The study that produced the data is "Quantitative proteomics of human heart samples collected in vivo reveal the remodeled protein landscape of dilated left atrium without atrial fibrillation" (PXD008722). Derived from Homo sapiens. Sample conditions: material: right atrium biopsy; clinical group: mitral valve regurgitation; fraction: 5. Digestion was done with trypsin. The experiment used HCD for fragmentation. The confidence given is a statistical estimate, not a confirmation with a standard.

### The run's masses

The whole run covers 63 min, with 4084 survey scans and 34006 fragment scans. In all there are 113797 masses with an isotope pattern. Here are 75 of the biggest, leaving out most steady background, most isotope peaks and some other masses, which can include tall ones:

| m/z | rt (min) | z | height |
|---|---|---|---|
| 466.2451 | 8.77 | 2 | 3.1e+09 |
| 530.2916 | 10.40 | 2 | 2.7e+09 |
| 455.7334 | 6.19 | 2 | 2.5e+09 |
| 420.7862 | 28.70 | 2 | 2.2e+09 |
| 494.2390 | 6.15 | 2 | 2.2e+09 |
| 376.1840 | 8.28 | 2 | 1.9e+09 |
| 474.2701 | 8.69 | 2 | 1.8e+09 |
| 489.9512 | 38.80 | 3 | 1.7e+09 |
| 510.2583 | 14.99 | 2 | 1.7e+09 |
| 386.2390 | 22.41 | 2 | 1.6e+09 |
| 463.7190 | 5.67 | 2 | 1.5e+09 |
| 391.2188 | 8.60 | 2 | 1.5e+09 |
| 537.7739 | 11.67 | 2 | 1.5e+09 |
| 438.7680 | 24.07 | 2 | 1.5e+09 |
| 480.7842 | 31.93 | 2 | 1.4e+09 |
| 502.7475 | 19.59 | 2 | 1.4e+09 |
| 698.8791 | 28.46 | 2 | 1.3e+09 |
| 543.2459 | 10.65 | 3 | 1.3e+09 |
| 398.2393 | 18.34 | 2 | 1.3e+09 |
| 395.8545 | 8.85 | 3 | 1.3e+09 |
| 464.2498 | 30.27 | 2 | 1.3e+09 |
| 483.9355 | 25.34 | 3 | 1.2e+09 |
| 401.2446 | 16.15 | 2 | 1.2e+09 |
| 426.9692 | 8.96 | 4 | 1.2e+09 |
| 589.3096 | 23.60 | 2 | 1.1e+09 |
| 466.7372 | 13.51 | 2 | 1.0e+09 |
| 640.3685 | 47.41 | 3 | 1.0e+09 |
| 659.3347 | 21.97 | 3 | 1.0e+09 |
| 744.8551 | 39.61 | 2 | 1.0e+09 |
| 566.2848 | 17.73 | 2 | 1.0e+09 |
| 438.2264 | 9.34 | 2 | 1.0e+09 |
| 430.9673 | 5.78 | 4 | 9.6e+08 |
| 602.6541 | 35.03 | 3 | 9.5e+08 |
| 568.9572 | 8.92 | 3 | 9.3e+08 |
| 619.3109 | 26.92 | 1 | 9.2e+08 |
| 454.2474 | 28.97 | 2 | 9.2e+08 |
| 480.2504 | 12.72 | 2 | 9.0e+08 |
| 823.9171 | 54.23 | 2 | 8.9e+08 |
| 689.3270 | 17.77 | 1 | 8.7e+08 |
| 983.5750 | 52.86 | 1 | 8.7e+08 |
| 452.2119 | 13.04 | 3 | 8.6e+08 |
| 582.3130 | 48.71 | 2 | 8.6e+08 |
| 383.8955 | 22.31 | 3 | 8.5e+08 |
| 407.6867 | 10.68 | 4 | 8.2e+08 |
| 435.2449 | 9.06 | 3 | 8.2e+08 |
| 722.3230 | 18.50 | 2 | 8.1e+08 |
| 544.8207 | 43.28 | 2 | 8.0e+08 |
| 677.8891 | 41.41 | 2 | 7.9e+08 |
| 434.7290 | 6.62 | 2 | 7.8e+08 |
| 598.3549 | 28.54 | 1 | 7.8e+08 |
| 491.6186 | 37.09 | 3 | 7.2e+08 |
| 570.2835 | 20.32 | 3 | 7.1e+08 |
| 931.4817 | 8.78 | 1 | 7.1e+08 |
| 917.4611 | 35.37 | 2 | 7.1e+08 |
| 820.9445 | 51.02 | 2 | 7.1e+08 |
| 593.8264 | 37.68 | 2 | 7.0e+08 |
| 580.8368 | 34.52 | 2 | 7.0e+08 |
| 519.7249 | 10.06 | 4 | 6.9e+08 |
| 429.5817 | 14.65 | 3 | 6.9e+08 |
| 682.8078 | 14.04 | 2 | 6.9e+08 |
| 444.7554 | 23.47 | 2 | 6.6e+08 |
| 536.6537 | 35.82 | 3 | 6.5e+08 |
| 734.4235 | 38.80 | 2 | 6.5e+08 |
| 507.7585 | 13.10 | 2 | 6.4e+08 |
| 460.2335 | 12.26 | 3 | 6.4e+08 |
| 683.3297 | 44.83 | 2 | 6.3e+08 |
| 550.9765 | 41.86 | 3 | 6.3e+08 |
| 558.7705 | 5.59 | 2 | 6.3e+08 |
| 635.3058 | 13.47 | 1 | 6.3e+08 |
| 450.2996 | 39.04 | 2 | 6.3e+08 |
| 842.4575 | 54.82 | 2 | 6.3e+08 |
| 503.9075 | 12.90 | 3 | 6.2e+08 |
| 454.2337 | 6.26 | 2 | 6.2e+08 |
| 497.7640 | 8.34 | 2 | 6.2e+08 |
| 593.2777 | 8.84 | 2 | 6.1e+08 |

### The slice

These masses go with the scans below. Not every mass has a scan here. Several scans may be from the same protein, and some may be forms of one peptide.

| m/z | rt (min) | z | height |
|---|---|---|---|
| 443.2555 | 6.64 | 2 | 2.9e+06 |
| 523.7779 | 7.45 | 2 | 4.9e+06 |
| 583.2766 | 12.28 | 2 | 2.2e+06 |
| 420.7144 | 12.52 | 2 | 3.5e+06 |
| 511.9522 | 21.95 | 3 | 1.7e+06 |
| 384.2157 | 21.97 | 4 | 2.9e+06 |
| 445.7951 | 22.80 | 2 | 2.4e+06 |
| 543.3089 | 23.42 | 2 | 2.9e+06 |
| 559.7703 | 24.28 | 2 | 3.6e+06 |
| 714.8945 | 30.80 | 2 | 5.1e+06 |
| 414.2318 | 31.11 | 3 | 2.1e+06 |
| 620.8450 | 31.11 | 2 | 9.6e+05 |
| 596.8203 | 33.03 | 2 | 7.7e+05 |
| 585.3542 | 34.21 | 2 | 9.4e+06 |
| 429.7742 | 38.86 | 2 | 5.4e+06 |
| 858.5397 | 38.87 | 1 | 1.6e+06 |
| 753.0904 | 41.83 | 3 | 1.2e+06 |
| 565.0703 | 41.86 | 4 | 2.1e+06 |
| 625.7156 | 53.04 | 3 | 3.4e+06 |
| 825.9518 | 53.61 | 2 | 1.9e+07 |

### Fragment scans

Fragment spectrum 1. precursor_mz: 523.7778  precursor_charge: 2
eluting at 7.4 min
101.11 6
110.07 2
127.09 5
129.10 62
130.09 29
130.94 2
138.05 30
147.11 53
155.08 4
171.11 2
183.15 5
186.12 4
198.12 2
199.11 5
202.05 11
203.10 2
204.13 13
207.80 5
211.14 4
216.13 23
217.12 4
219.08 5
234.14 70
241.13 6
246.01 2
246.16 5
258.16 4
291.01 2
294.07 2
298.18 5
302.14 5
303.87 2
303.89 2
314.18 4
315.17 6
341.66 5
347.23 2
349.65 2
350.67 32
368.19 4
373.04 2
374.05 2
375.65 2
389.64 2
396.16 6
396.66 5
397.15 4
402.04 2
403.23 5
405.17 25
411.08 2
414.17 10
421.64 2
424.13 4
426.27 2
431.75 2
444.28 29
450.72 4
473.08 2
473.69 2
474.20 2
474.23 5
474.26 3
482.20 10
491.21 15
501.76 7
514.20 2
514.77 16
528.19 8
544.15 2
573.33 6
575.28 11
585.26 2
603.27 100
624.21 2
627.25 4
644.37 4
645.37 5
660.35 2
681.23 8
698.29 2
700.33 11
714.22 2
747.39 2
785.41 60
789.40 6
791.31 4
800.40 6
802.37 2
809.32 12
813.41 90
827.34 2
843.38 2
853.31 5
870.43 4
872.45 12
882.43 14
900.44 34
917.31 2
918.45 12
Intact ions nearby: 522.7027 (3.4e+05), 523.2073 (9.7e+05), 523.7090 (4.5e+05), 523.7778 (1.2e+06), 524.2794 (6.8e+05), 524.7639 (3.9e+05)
Identified fragments: 147.11: y1 +K; 234.14: y2 +S; 347.23: y3 +L; 444.28: y4 +P; 660.35: y6 +SE; 789.40: y7 +E; 258.16: b2 +TR; 474.23: b4 +ES; 603.27: b5 +E; 302.14: b5++; 700.33: b6 +P; 350.67: b6++; 813.41: b7 +L; 900.44: b8 +S; 450.72: b8++; 129.10: y1-H2O; 130.09: y1-NH3; 216.13: y2-H2O; 217.12: y2-NH3; 426.27: y4-H2O; 241.13: b2-NH3; 585.26: b5-H2O; 341.66: b6-H2O++; 882.43: b8-H2O; 575.28: a5; 785.41: a7; 872.45: a8; 514.77: prec-H2O++; 183.15: int(PL-CO); 211.14: int(PL); 298.18: int(PLS); 101.11: imm K
Match: TRESEPLSK
Estimated confidence: very high
Also possible: -

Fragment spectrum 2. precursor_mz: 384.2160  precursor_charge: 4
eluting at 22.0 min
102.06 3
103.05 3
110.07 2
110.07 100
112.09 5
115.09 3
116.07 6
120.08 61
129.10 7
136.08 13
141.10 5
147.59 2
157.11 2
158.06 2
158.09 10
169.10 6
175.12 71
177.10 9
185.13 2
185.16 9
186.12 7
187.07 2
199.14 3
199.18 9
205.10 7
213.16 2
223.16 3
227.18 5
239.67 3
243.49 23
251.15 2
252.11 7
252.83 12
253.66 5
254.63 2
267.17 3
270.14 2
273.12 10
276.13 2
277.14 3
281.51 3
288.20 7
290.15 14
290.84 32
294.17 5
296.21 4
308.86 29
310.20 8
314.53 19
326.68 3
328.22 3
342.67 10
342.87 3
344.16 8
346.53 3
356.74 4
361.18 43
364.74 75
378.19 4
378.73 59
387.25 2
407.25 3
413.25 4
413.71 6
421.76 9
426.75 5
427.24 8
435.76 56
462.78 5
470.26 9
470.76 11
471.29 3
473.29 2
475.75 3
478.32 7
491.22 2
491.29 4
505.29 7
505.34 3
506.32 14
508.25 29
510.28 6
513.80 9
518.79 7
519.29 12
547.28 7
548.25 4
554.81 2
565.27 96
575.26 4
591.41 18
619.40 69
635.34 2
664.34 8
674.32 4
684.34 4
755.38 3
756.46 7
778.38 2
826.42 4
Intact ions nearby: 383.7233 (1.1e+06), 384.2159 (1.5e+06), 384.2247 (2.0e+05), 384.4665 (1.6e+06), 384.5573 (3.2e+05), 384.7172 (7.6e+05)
Identified fragments: 175.12: y1 +R; 290.15: y2 +D; 361.18: y3 +A; 508.25: y4 +F; 254.63: y4++; 565.27: y5 +G; 664.34: y6 +V; 778.38: y7 +N; 294.17: b2 +HR; 147.59: b2++; 407.25: b3 +L; 506.32: b4 +V; 253.66: b4++; 619.40: b5 +L; 310.20: b5++; 756.46: b6 +H; 378.73: b6++; 252.83: b6+++; 435.76: b7++ +N; 290.84: b7+++; 513.80: b9++ +VG; 342.87: b9+++; 157.11: y1-H2O; 158.09: y1-NH3; 273.12: y2-NH3; 344.16: y3-NH3; 491.22: y4-NH3; 548.25: y5-NH3; 277.14: b2-NH3; 426.75: b7-H2O++; 427.24: b7-NH3++; 505.29: b9-NH3++; 478.32: a4; 591.41: a5; 177.10: int(GF-CO); 185.16: int(LV-CO); 187.07: int(AD); 205.10: int(GF); 213.16: int(LV); 223.16: int(LH-CO); 251.15: int(LH); 252.11: int(HN); 276.13: int(GFA); 110.07: imm H; 112.09: imm R-NH3; 120.08: imm F
Match: HRLVLHNVGFADR
Estimated confidence: very high
Also possible: -

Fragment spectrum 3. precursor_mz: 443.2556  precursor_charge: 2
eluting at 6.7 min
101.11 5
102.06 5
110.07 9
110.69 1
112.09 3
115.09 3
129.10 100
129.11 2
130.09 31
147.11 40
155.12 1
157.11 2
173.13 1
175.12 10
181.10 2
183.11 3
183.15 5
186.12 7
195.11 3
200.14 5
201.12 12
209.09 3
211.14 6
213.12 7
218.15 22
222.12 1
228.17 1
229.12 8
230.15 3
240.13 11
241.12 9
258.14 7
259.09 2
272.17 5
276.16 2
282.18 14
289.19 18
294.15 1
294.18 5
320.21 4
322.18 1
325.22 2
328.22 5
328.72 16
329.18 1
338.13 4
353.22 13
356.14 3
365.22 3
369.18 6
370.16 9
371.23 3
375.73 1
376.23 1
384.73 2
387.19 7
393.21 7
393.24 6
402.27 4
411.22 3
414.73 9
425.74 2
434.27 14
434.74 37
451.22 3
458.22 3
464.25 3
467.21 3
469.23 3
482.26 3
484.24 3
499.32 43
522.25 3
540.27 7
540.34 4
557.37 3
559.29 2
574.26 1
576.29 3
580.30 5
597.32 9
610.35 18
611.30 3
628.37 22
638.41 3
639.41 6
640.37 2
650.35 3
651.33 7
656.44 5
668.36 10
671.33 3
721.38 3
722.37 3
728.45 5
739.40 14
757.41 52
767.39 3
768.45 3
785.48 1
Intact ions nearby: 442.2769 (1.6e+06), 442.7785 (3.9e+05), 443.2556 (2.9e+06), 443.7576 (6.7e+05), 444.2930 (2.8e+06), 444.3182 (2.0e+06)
Identified fragments: 147.11: y1 +K; 218.15: y2 +A; 289.19: y3 +A; 402.27: y4 +L; 499.32: y5 +P; 628.37: y6 +E; 757.41: y7 +E; 258.14: b2 +KE; 387.19: b3 +E; 484.24: b4 +P; 597.32: b5 +L; 668.36: b6 +A; 739.40: b7 +A; 129.10: y1-H2O; 130.09: y1-NH3; 200.14: y2-H2O; 201.12: y2-NH3; 610.35: y6-H2O; 240.13: b2-H2O; 241.12: b2-NH3; 369.18: b3-H2O; 370.16: b3-NH3; 467.21: b4-NH3; 580.30: b5-NH3; 650.35: b6-H2O; 651.33: b6-NH3; 721.38: b7-H2O; 722.37: b7-NH3; 101.11: a1; 230.15: a2; 640.37: a6; 434.74: prec-NH3++; 183.15: int(PL-CO); 211.14: int(PL); 259.09: int(EE); 282.18: int(PLA); 338.13: int(EEP-H2O); 353.22: int(PLAA); 356.14: int(EEP); 411.22: int(EPLA); 469.23: int(EEPL); 102.06: imm E
Match: KEEPLAAK
Estimated confidence: very high
Also possible: -

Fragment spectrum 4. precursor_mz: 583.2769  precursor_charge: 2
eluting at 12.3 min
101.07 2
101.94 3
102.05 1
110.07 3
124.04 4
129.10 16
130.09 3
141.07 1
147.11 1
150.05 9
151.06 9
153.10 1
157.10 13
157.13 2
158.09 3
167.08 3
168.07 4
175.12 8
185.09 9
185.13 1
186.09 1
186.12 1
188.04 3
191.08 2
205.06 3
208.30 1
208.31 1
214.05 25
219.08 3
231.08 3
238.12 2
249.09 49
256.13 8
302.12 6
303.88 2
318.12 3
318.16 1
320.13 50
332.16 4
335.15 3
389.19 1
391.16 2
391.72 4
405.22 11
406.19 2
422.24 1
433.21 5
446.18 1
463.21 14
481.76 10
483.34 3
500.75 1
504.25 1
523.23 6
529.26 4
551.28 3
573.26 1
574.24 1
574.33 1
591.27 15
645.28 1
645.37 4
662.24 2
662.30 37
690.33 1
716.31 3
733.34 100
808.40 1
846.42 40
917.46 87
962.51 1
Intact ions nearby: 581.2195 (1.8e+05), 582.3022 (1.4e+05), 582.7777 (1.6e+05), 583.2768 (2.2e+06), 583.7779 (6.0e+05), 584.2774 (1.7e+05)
Identified fragments: 175.12: y1 +R; 335.15: y2 +C[Carbamidomethyl]; 406.19: y3 +A; 463.21: y4 +G; 591.27: y5 +Q; 662.30: y6 +A; 733.34: y7 +A; 846.42: y8 +I; 917.46: y9 +A; 249.09: b2 +TM[Oxidation]; 320.13: b3 +A; 433.21: b4 +I; 504.25: b5 +A; 158.09: y1-NH3; 318.12: y2-NH3; 446.18: y4-NH3; 574.24: y5-NH3; 645.28: y6-NH3; 716.31: y7-NH3; 185.09: b2-CH4SO; 231.08: b2-H2O; 256.13: b3-CH4SO; 302.12: b3-H2O; 405.22: a4; 551.28: prec-CH4SO++; 157.13: int(AI-CO); 185.13: int(AI); 186.09: int(QG); 191.08: int(M[Oxidation]A-CO); 219.08: int(M[Oxidation]A); 332.16: int(M[Oxidation]AI); 101.07: imm Q
Match: TM[Oxidation]AIAAQGAC[Carbamidomethyl]R
Estimated confidence: very high
Also possible: -

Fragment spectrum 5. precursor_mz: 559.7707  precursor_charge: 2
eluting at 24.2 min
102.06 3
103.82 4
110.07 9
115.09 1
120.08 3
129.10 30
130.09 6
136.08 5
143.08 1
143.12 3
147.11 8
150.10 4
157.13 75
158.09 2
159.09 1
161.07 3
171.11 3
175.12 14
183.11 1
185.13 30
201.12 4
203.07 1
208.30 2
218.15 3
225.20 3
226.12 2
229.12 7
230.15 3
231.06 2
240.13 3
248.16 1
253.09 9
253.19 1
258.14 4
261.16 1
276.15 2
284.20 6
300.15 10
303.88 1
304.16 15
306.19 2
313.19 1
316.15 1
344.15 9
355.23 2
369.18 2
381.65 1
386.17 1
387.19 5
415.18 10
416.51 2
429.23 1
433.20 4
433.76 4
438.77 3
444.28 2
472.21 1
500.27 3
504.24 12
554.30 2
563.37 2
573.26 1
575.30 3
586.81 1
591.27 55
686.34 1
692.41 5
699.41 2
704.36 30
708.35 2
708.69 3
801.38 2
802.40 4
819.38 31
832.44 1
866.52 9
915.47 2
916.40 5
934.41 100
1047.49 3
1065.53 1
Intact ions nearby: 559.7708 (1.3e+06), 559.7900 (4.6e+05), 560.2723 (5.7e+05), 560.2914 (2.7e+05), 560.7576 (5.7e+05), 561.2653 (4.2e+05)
Identified fragments: 175.12: y1 +R; 304.16: y2 +E; 433.20: y3 +E; 504.24: y4 +A; 591.27: y5 +S; 704.36: y6 +L; 819.38: y7 +D; 934.41: y8 +D; 1047.49: y9 +L; 185.13: b2 +AL; 300.15: b3 +D; 415.18: b4 +D; 158.09: y1-NH3; 573.26: y5-H2O; 916.40: y8-H2O; 157.13: a2; 387.19: a4; 183.11: int(LS-H2O); 201.12: int(LS); 203.07: int(DD-CO); 229.12: int(LD); 231.06: int(DD); 316.15: int(DLS); 344.15: int(LDD); 102.06: imm E
Match: ALDDLSAEER
Estimated confidence: very high
Also possible: -

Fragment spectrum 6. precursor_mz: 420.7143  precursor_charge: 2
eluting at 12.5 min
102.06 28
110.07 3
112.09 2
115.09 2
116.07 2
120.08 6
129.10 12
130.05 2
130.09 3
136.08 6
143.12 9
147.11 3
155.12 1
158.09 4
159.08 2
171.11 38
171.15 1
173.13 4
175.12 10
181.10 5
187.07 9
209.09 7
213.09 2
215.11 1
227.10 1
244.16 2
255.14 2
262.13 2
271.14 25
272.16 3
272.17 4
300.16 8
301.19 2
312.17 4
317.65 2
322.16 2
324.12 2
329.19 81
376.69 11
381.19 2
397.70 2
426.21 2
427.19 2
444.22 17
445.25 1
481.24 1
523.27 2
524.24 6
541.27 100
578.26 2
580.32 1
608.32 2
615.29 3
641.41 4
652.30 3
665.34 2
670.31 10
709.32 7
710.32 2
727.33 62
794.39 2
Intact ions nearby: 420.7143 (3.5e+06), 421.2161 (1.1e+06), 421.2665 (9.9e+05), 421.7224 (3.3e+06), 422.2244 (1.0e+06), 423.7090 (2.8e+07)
Identified fragments: 175.12: y1 +R; 272.17: y2 +P; 329.19: y3 +G; 444.22: y4 +D; 541.27: y5 +P; 271.14: y5++; 670.31: y6 +E; 727.33: y7 +G; 171.11: b2 +LG; 300.16: b3 +E; 158.09: y1-NH3; 255.14: y2-NH3; 312.17: y3-NH3; 426.21: y4-H2O; 427.19: y4-NH3; 524.24: y5-NH3; 262.13: y5-H2O++; 652.30: y6-H2O; 709.32: y7-H2O; 710.32: y7-NH3; 143.12: a2; 272.16: a3; 159.08: int(GE-CO); 187.07: int(GE); 209.09: int(EP-H2O); 213.09: int(PD); 227.10: int(EP); 102.06: imm E; 112.09: imm R-NH3
Match: LGEPDGPR
Estimated confidence: very high
Also possible: -

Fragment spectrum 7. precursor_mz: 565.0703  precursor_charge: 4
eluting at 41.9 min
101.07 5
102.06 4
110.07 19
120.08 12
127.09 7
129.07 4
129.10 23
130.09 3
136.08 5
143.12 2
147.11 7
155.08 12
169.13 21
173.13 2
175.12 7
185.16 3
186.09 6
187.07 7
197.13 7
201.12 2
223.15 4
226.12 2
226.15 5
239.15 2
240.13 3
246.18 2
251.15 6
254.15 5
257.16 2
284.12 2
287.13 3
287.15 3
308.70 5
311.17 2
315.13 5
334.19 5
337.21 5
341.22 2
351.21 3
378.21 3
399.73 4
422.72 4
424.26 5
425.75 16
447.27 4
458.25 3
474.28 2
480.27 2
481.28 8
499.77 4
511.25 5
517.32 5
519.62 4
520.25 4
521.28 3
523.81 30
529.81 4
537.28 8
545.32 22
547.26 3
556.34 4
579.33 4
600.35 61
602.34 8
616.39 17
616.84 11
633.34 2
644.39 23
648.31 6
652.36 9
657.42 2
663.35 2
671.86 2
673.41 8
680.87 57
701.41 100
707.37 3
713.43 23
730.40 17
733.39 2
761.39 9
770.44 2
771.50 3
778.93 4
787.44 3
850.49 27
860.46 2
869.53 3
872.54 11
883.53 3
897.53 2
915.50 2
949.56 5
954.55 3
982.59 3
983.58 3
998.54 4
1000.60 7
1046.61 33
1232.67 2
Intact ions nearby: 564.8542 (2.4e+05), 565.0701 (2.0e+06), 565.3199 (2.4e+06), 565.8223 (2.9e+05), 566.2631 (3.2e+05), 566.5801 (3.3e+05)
Identified fragments: 175.12: y1 +R; 600.35: y5; 713.43: y6 +L; 850.49: y7 +H; 425.75: y7++; 949.56: y8 +V; 1046.61: y9 +P; 523.81: y9++; 1232.67: y11 +GE; 616.84: y11++; 652.36: y12++ +A; 680.87: y13++ +G; 730.40: y14++ +V; 778.93: y15++ +P; 519.62: y15+++; 474.28: b4; 545.32: b5 +A; 644.39: b6 +V; 701.41: b7 +G; 351.21: b7++; 399.73: b8++ +P; 897.53: b9 +V; 954.55: b10 +G; 257.16: y2-NH3; 579.33: y10-H2O++; 671.86: y13-H2O++; 287.15: b2-NH3; 517.32: a5; 616.39: a6; 673.41: a7; 869.53: a9; 127.09: int(GP-CO); 129.07: int(GA); 155.08: int(GP); 169.13: int(PV-CO); 173.13: int(TV-CO); 186.09: int(GAG); 187.07: int(GE); 197.13: int(PV); 201.12: int(TV); 223.15: int(HL-CO); 226.12: int(PQ); 251.15: int(HL); 254.15: int(VGP); 284.12: int(GEP); 311.17: int(GPVG); 315.13: int(GAGE); 334.19: int(PVH); 341.22: int(VAAV); 447.27: int(PVHL); 511.25: int(PVGAGE); 101.07: imm Q; 102.06: imm E; 110.07: imm H; 120.08: imm F
Match: FRVAAVGPVGAGEPVHLPQTVR
Estimated confidence: very high
Also possible: -

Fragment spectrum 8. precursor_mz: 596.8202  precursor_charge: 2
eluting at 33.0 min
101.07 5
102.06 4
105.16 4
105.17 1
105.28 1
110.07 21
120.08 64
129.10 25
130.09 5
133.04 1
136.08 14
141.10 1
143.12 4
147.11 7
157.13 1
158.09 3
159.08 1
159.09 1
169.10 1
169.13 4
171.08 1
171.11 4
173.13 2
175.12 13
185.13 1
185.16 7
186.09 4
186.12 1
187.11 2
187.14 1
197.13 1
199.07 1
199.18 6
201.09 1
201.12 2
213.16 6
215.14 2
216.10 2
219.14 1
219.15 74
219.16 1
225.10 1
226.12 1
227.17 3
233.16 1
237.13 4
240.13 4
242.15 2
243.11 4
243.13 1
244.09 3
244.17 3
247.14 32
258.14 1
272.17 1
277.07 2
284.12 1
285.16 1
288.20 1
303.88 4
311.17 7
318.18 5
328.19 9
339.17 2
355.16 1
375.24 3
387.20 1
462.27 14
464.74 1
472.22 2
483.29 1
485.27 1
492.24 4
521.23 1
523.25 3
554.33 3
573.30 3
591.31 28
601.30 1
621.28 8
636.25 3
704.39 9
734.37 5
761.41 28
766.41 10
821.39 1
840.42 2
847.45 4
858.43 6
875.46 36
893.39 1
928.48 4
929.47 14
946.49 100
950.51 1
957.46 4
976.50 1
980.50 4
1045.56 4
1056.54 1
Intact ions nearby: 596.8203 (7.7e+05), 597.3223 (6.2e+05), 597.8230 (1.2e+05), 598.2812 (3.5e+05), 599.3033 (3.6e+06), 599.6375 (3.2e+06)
Identified fragments: 175.12: y1 +R; 288.20: y2 +I; 375.24: y3 +S; 462.27: y4 +S; 591.31: y5 +E; 704.39: y6 +I; 761.41: y7 +G; 875.46: y8 +N; 946.49: y9 +A; 1045.56: y10 +V; 247.14: b2 +FV; 318.18: b3 +A; 158.09: y1-NH3; 573.30: y5-H2O; 858.43: y8-NH3; 928.48: y9-H2O; 929.47: y9-NH3; 464.74: y9-H2O++; 472.22: b5-NH3; 219.15: a2; 143.12: int(VA-CO); 171.11: int(VA); 173.13: int(SI-CO); 186.09: int(AN); 201.12: int(SI); 215.14: int(IE-CO); 243.11: int(ANG); 243.13: int(IE); 285.16: int(VAN); 102.06: imm E; 120.08: imm F
Match: FVANGIESSIR
Estimated confidence: very high
Also possible: -

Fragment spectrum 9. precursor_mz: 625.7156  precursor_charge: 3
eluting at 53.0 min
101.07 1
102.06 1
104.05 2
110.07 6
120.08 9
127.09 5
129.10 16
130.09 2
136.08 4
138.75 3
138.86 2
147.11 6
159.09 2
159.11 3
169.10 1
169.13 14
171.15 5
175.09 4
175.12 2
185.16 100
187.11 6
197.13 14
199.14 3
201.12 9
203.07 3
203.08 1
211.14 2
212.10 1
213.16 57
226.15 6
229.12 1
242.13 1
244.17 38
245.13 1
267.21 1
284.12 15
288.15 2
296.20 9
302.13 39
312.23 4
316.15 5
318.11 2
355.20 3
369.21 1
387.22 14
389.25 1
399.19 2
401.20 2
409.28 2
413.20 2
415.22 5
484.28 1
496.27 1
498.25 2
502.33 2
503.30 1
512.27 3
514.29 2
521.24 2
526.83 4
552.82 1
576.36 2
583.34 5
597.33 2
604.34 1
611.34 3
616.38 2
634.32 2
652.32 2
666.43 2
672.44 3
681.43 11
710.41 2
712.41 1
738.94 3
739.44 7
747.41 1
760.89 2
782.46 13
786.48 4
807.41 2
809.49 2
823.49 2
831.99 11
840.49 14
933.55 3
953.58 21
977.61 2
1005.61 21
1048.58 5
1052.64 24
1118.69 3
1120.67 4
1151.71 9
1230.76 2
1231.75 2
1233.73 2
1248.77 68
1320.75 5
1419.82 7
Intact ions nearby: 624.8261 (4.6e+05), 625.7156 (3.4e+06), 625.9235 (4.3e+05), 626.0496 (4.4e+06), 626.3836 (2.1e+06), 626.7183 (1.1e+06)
Identified fragments: 147.11: y1 +K; 244.17: y2 +P; 187.11: y3++ +E; 583.34: y5 +PL; 739.44: y6 +R; 840.49: y7 +T; 953.58: y8 +L; 1052.64: y9 +V; 526.83: y9++; 1151.71: y10 +V; 576.36: y10++; 1248.77: y11 +P; 681.43: y12++ +I; 738.94: y13++ +D; 782.46: y14++ +S; 831.99: y15++ +V; 213.16: b2 +LV; 312.23: b3 +V; 514.29: b5 +SD; 823.49: b8 +IPV; 129.10: y1-H2O; 130.09: y1-NH3; 226.15: y2-H2O; 355.20: y3-H2O; 1230.76: y11-H2O; 1231.75: y11-NH3; 496.27: b5-H2O; 185.16: a2; 169.13: int(PV-CO); 171.15: int(VV-CO); 197.13: int(PV); 199.14: int(VV); 201.12: int(DI-CO); 203.07: int(SD); 211.14: int(IP); 229.12: int(DI); 284.12: int(VSD-H2O); 296.20: int(PVV); 302.13: int(VSD); 316.15: int(SDI); 401.20: int(VVSD); 409.28: int(IPVV); 413.20: int(SDIP); 415.22: int(VSDI); 666.43: int(PVVLTR); 102.06: imm E
Match: LVVSDIPVVLTRPLEPK
Estimated confidence: very high
Also possible: -

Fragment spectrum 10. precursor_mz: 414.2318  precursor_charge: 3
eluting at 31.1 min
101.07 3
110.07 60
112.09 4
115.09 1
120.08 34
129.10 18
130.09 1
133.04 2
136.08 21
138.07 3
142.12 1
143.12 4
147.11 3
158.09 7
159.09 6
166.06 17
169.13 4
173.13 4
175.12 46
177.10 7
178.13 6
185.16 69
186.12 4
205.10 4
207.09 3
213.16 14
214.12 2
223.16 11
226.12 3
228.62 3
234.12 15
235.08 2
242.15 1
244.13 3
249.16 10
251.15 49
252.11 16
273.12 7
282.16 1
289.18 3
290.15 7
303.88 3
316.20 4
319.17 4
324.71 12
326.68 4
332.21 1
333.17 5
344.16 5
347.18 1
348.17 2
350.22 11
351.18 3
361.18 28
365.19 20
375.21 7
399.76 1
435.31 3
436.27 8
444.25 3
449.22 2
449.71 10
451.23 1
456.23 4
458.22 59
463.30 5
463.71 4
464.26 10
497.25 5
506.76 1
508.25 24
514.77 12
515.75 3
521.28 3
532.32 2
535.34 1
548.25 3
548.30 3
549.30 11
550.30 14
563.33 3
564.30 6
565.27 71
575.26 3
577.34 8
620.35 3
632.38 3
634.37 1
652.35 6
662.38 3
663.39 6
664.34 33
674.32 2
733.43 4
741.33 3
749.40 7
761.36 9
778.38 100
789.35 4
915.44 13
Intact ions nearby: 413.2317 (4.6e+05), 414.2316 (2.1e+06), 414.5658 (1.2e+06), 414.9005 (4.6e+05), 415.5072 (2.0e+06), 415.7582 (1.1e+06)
Against scan 2, this peptide measures about 293.16 Da lighter. Recurring here: that scan's y1, y2, y3, y4, y5, y6 and y7. Moved by the same mass, divided by the ion's charge: that scan's b4 to 213.16 (b2 here), b6 to 463.30 (b4 here), b7++ to 289.18 (b5++ here).
Identified fragments: 175.12: y1 +R; 290.15: y2 +D; 361.18: y3 +A; 508.25: y4 +F; 565.27: y5 +G; 664.34: y6 +V; 778.38: y7 +N; 915.44: y8 +H; 458.22: y8++; 514.77: y9++ +L; 564.30: y10++ +V; 213.16: b2 +LV; 463.30: b4 +LH; 577.34: b5 +N; 289.18: b5++; 733.43: b7 +VG; 158.09: y1-NH3; 273.12: y2-NH3; 344.16: y3-NH3; 548.25: y5-NH3; 761.36: y7-NH3; 449.22: y8-H2O++; 449.71: y8-NH3++; 185.16: a2; 435.31: a4; 177.10: int(GF-CO); 186.12: int(NV-CO); 205.10: int(GF); 214.12: int(NV); 223.16: int(LH-CO); 251.15: int(LH); 252.11: int(HN); 350.22: int(VLH); 351.18: int(HNV); 365.19: int(LHN); 375.21: int(VGFA); 464.26: int(VLHN); 110.07: imm H; 112.09: imm R-NH3; 120.08: imm F
Match: LVLHNVGFADR
Estimated confidence: very high
Also possible: -

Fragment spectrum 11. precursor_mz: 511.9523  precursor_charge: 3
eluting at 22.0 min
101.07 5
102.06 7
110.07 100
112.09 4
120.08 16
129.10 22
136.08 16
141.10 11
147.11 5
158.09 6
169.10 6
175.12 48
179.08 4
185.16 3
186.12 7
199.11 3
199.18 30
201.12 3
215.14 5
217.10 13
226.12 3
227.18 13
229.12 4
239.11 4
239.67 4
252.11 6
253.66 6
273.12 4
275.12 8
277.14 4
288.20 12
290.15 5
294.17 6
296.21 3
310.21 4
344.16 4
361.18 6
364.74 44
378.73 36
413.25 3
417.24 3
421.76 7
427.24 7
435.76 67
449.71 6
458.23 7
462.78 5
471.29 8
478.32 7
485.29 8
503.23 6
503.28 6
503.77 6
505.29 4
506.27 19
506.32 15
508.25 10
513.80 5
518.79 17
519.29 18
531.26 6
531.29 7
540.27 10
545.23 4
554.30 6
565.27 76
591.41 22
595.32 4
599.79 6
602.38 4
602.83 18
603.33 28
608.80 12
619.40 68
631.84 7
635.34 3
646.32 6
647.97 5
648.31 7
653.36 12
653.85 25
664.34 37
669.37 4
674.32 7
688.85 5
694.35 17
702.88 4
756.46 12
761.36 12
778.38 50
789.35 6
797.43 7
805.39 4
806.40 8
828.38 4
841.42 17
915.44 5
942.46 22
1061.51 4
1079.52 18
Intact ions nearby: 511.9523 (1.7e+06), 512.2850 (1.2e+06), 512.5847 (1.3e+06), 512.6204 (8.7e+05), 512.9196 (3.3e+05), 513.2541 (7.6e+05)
Same neutral mass as scan 2, at another charge and at about the same time. Recurring here: scan 2's b9++, y1, y2, y3, y4, y5, y6 and y7.
Identified fragments: 175.12: y1 +R; 290.15: y2 +D; 361.18: y3 +A; 508.25: y4 +F; 565.27: y5 +G; 664.34: y6 +V; 778.38: y7 +N; 915.44: y8 +H; 458.23: y8++; 294.17: b2 +HR; 506.32: b4 +LV; 253.66: b4++; 619.40: b5 +L; 310.21: b5++; 756.46: b6 +H; 378.73: b6++; 435.76: b7++ +N; 485.29: b8++ +V; 513.80: b9++ +G; 158.09: y1-NH3; 273.12: y2-NH3; 344.16: y3-NH3; 646.32: y6-H2O; 761.36: y7-NH3; 449.71: y8-NH3++; 277.14: b2-NH3; 602.38: b5-NH3; 427.24: b7-NH3++; 505.29: b9-NH3++; 478.32: a4; 591.41: a5; 506.27: prec-NH3+++; 252.11: int(HN); 110.07: imm H; 112.09: imm R-NH3; 120.08: imm F
Match: HRLVLHNVGFADR
Estimated confidence: very high
Also possible: -

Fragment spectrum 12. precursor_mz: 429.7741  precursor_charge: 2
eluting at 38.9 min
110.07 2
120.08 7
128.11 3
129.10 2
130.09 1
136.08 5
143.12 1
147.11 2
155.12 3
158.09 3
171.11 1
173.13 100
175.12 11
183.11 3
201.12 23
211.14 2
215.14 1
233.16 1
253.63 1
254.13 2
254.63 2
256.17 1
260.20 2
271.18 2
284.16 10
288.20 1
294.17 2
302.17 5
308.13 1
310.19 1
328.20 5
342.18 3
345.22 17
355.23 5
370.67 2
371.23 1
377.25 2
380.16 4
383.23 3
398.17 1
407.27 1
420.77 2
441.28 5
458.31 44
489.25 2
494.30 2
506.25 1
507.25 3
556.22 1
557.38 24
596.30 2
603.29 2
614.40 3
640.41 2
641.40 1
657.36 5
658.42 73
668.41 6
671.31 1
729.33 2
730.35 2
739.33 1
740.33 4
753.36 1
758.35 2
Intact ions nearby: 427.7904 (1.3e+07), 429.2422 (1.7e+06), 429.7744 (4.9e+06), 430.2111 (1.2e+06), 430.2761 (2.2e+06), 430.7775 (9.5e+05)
Identified fragments: 175.12: y1 +R; 288.20: y2 +L; 345.22: y3 +G; 458.31: y4 +L; 557.38: y5 +V; 658.42: y6 +T; 201.12: b2 +SL; 302.17: b3 +T; 158.09: y1-NH3; 271.18: y2-NH3; 328.20: y3-NH3; 441.28: y4-NH3; 640.41: y6-H2O; 641.40: y6-NH3; 377.25: y7-H2O++; 183.11: b2-H2O; 284.16: b3-H2O; 383.23: b4-H2O; 173.13: a2; 420.77: prec-H2O++; 143.12: int(LG-CO); 171.11: int(LG); 215.14: int(LT); 371.23: int(TVLG)
Match: SLTVLGLR
Estimated confidence: very high
Also possible: -

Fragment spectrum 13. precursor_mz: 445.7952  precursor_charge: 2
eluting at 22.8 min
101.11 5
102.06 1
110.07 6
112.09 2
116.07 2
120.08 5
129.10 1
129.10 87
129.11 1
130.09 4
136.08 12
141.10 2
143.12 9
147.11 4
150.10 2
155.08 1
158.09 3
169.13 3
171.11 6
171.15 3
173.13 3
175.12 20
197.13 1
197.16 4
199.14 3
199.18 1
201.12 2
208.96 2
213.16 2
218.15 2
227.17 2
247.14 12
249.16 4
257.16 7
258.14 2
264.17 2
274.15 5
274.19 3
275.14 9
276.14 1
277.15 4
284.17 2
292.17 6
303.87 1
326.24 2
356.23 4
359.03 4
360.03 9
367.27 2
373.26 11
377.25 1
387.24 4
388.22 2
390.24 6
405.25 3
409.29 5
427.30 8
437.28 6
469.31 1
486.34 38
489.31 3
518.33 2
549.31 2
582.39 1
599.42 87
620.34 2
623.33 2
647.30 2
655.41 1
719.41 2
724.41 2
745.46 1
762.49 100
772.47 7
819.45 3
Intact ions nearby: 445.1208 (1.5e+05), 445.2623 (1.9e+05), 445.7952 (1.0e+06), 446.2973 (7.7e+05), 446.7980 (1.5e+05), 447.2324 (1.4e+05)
Identified fragments: 175.12: y1 +R; 274.19: y2 +V; 373.26: y3 +V; 486.34: y4 +L; 599.42: y5 +I; 762.49: y6 +Y; 292.17: b2 +KY; 405.25: b3 +I; 518.33: b4 +L; 158.09: y1-NH3; 257.16: y2-NH3; 356.23: y3-NH3; 469.31: y4-NH3; 582.39: y5-NH3; 745.46: y6-NH3; 274.15: b2-H2O; 275.14: b2-NH3; 387.24: b3-H2O; 388.22: b3-NH3; 101.11: a1; 264.17: a2; 377.25: a3; 437.28: prec-NH3++; 171.15: int(VV-CO); 199.14: int(VV); 199.18: int(IL-CO); 213.16: int(LV); 227.17: int(IL); 249.16: int(YI-CO); 277.15: int(YI); 326.24: int(ILV); 390.24: int(YIL); 489.31: int(YILV); 112.09: imm R-NH3; 136.08: imm Y
Match: KYILVVR
Estimated confidence: moderate
Also possible: KYLIVVR, very low

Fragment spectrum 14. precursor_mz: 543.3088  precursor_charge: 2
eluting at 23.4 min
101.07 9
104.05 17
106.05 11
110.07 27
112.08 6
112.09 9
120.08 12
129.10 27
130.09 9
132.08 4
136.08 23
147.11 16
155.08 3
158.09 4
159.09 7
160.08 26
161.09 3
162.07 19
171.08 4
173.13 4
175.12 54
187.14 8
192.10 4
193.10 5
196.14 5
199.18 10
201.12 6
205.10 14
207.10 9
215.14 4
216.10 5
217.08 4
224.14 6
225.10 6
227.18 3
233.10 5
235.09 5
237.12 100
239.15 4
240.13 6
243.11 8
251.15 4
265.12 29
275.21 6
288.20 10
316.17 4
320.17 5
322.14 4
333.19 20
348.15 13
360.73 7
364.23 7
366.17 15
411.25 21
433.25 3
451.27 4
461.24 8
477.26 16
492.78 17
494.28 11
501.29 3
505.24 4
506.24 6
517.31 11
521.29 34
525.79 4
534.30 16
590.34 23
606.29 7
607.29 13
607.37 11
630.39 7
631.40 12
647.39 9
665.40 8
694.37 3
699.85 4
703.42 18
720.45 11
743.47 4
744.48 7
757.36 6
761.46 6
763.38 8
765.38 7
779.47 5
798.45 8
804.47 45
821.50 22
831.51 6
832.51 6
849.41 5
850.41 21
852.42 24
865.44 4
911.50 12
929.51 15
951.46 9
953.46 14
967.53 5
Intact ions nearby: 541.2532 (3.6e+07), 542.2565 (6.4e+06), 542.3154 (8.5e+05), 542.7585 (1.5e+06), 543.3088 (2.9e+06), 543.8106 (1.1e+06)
Identified fragments: 175.12: y1 +R; 494.28: y3 +YR; 607.37: y4 +I; 720.45: y5 +L; 360.73: y5++; 821.50: y6 +T; 411.25: y6++; 492.78: y7++ +Y; 265.12: b2 +TY; 366.17: b3 +T; 911.50: b7; 158.09: y1-NH3; 477.26: y3-NH3; 590.34: y4-NH3; 703.42: y5-NH3; 804.47: y6-NH3; 967.53: y7-NH3; 348.15: b3-H2O; 461.24: b4-H2O; 237.12: a2; 534.30: prec-H2O++; 187.14: int(TL-CO); 199.18: int(LI-CO); 215.14: int(TL); 227.18: int(LI); 320.17: int(YR); 112.09: imm R-NH3; 136.08: imm Y
Match: TYTLIYRR
Estimated confidence: very high
Also possible: -

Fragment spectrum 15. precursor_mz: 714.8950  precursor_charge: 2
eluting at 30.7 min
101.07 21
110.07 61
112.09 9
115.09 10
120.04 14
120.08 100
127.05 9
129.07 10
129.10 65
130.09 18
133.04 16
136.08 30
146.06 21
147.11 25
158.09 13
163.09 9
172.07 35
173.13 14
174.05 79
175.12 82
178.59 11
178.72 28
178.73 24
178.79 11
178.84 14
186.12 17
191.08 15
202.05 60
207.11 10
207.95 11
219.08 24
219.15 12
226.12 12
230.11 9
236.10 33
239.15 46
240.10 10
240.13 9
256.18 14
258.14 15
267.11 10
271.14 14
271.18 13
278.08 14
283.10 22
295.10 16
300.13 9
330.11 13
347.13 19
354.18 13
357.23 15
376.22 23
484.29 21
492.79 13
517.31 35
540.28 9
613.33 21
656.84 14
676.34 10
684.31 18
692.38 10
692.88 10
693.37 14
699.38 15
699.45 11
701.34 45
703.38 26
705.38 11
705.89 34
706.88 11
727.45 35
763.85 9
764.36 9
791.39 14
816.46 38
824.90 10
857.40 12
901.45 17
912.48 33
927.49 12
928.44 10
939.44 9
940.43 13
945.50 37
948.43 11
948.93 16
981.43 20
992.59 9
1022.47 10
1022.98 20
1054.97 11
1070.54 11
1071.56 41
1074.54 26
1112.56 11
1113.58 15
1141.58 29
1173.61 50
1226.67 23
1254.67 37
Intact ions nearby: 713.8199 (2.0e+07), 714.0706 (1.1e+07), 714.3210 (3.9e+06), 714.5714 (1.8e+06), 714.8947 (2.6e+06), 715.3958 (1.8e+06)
Identified fragments: 175.12: y1 +R; 517.31: y5; 703.38: y7 +GE; 816.46: y8 +L; 945.50: y9 +E; 1074.54: y10 +E; 1173.61: y11 +V; 256.18: b2 +VR; 484.29: b4 +VE; 613.33: b5 +E; 912.48: b8 +LGE; 1070.54: b10 +AS; 1141.58: b11 +A; 1254.67: b12 +L; 158.09: y1-NH3; 271.18: y2-NH3; 927.49: y9-H2O; 656.84: y12-NH3++; 239.15: b2-NH3; 1113.58: a11; 1226.67: a12; 705.89: prec-H2O++; 230.11: int(ASA); 112.09: imm R-NH3
Match: VRVEELGEASALR
Estimated confidence: very high
Also possible: -
Likely interfering peptide: SIRGLSLPPAC[Carbamidomethyl]TR, charge 2, m/z 714.39; its peaks: 357.23: b3; 701.34: y6; 727.45: b7; 901.45: y8; 992.59: b10; 1071.56: y10

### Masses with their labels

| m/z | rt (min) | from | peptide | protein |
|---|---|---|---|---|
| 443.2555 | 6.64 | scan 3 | KEEPLAAK | OBSCN |
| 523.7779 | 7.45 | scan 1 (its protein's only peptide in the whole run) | TRESEPLSK | SLC16A7 (rests on one peptide) |
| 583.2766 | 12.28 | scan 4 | TM[Oxidation]AIAAQGAC[Carbamidomethyl]R | OBSCN |
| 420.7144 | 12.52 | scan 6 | LGEPDGPR | OBSCN |
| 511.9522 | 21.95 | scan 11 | HRLVLHNVGFADR | OBSCN |
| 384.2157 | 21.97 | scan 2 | HRLVLHNVGFADR | OBSCN |
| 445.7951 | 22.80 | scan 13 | KYILVVR (I or L uncertain) | OBSCN (or a close relative) |
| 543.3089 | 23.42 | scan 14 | TYTLIYRR | OBSCN |
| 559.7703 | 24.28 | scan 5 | ALDDLSAEER | OBSCN |
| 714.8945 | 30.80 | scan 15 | VRVEELGEASALR | OBSCN |
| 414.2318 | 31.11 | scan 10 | LVLHNVGFADR | OBSCN |
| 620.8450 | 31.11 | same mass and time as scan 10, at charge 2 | LVLHNVGFADR | OBSCN |
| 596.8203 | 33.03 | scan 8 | FVANGIESSIR | OBSCN |
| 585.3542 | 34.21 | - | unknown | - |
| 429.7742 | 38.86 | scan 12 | SLTVLGLR | OBSCN (or a close relative) |
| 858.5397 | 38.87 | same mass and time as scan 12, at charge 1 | SLTVLGLR | OBSCN (or a close relative) |
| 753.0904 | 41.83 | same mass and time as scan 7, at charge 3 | FRVAAVGPVGAGEPVHLPQTVR | OBSCN |
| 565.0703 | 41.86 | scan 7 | FRVAAVGPVGAGEPVHLPQTVR | OBSCN |
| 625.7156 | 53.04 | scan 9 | LVVSDIPVVLTRPLEPK | OBSCN |
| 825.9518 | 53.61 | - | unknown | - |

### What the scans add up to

- Scans 2, 3, 4, 5, 6, 7, 8, 9, 10, 11, 12, 13, 14 and 15: 13 peptides of Obscurin (OBSCN, Q5VST9). These scans cover residues 150-170, 684-694, 1864-1871, 2042-2054, 2210-2220, 2254-2261, 2462-2478, 2652-2661, 2791-2797, 4594-4615 and 5512-5519 of its 7968 residues. 2 of the peptides could also come from a close relative.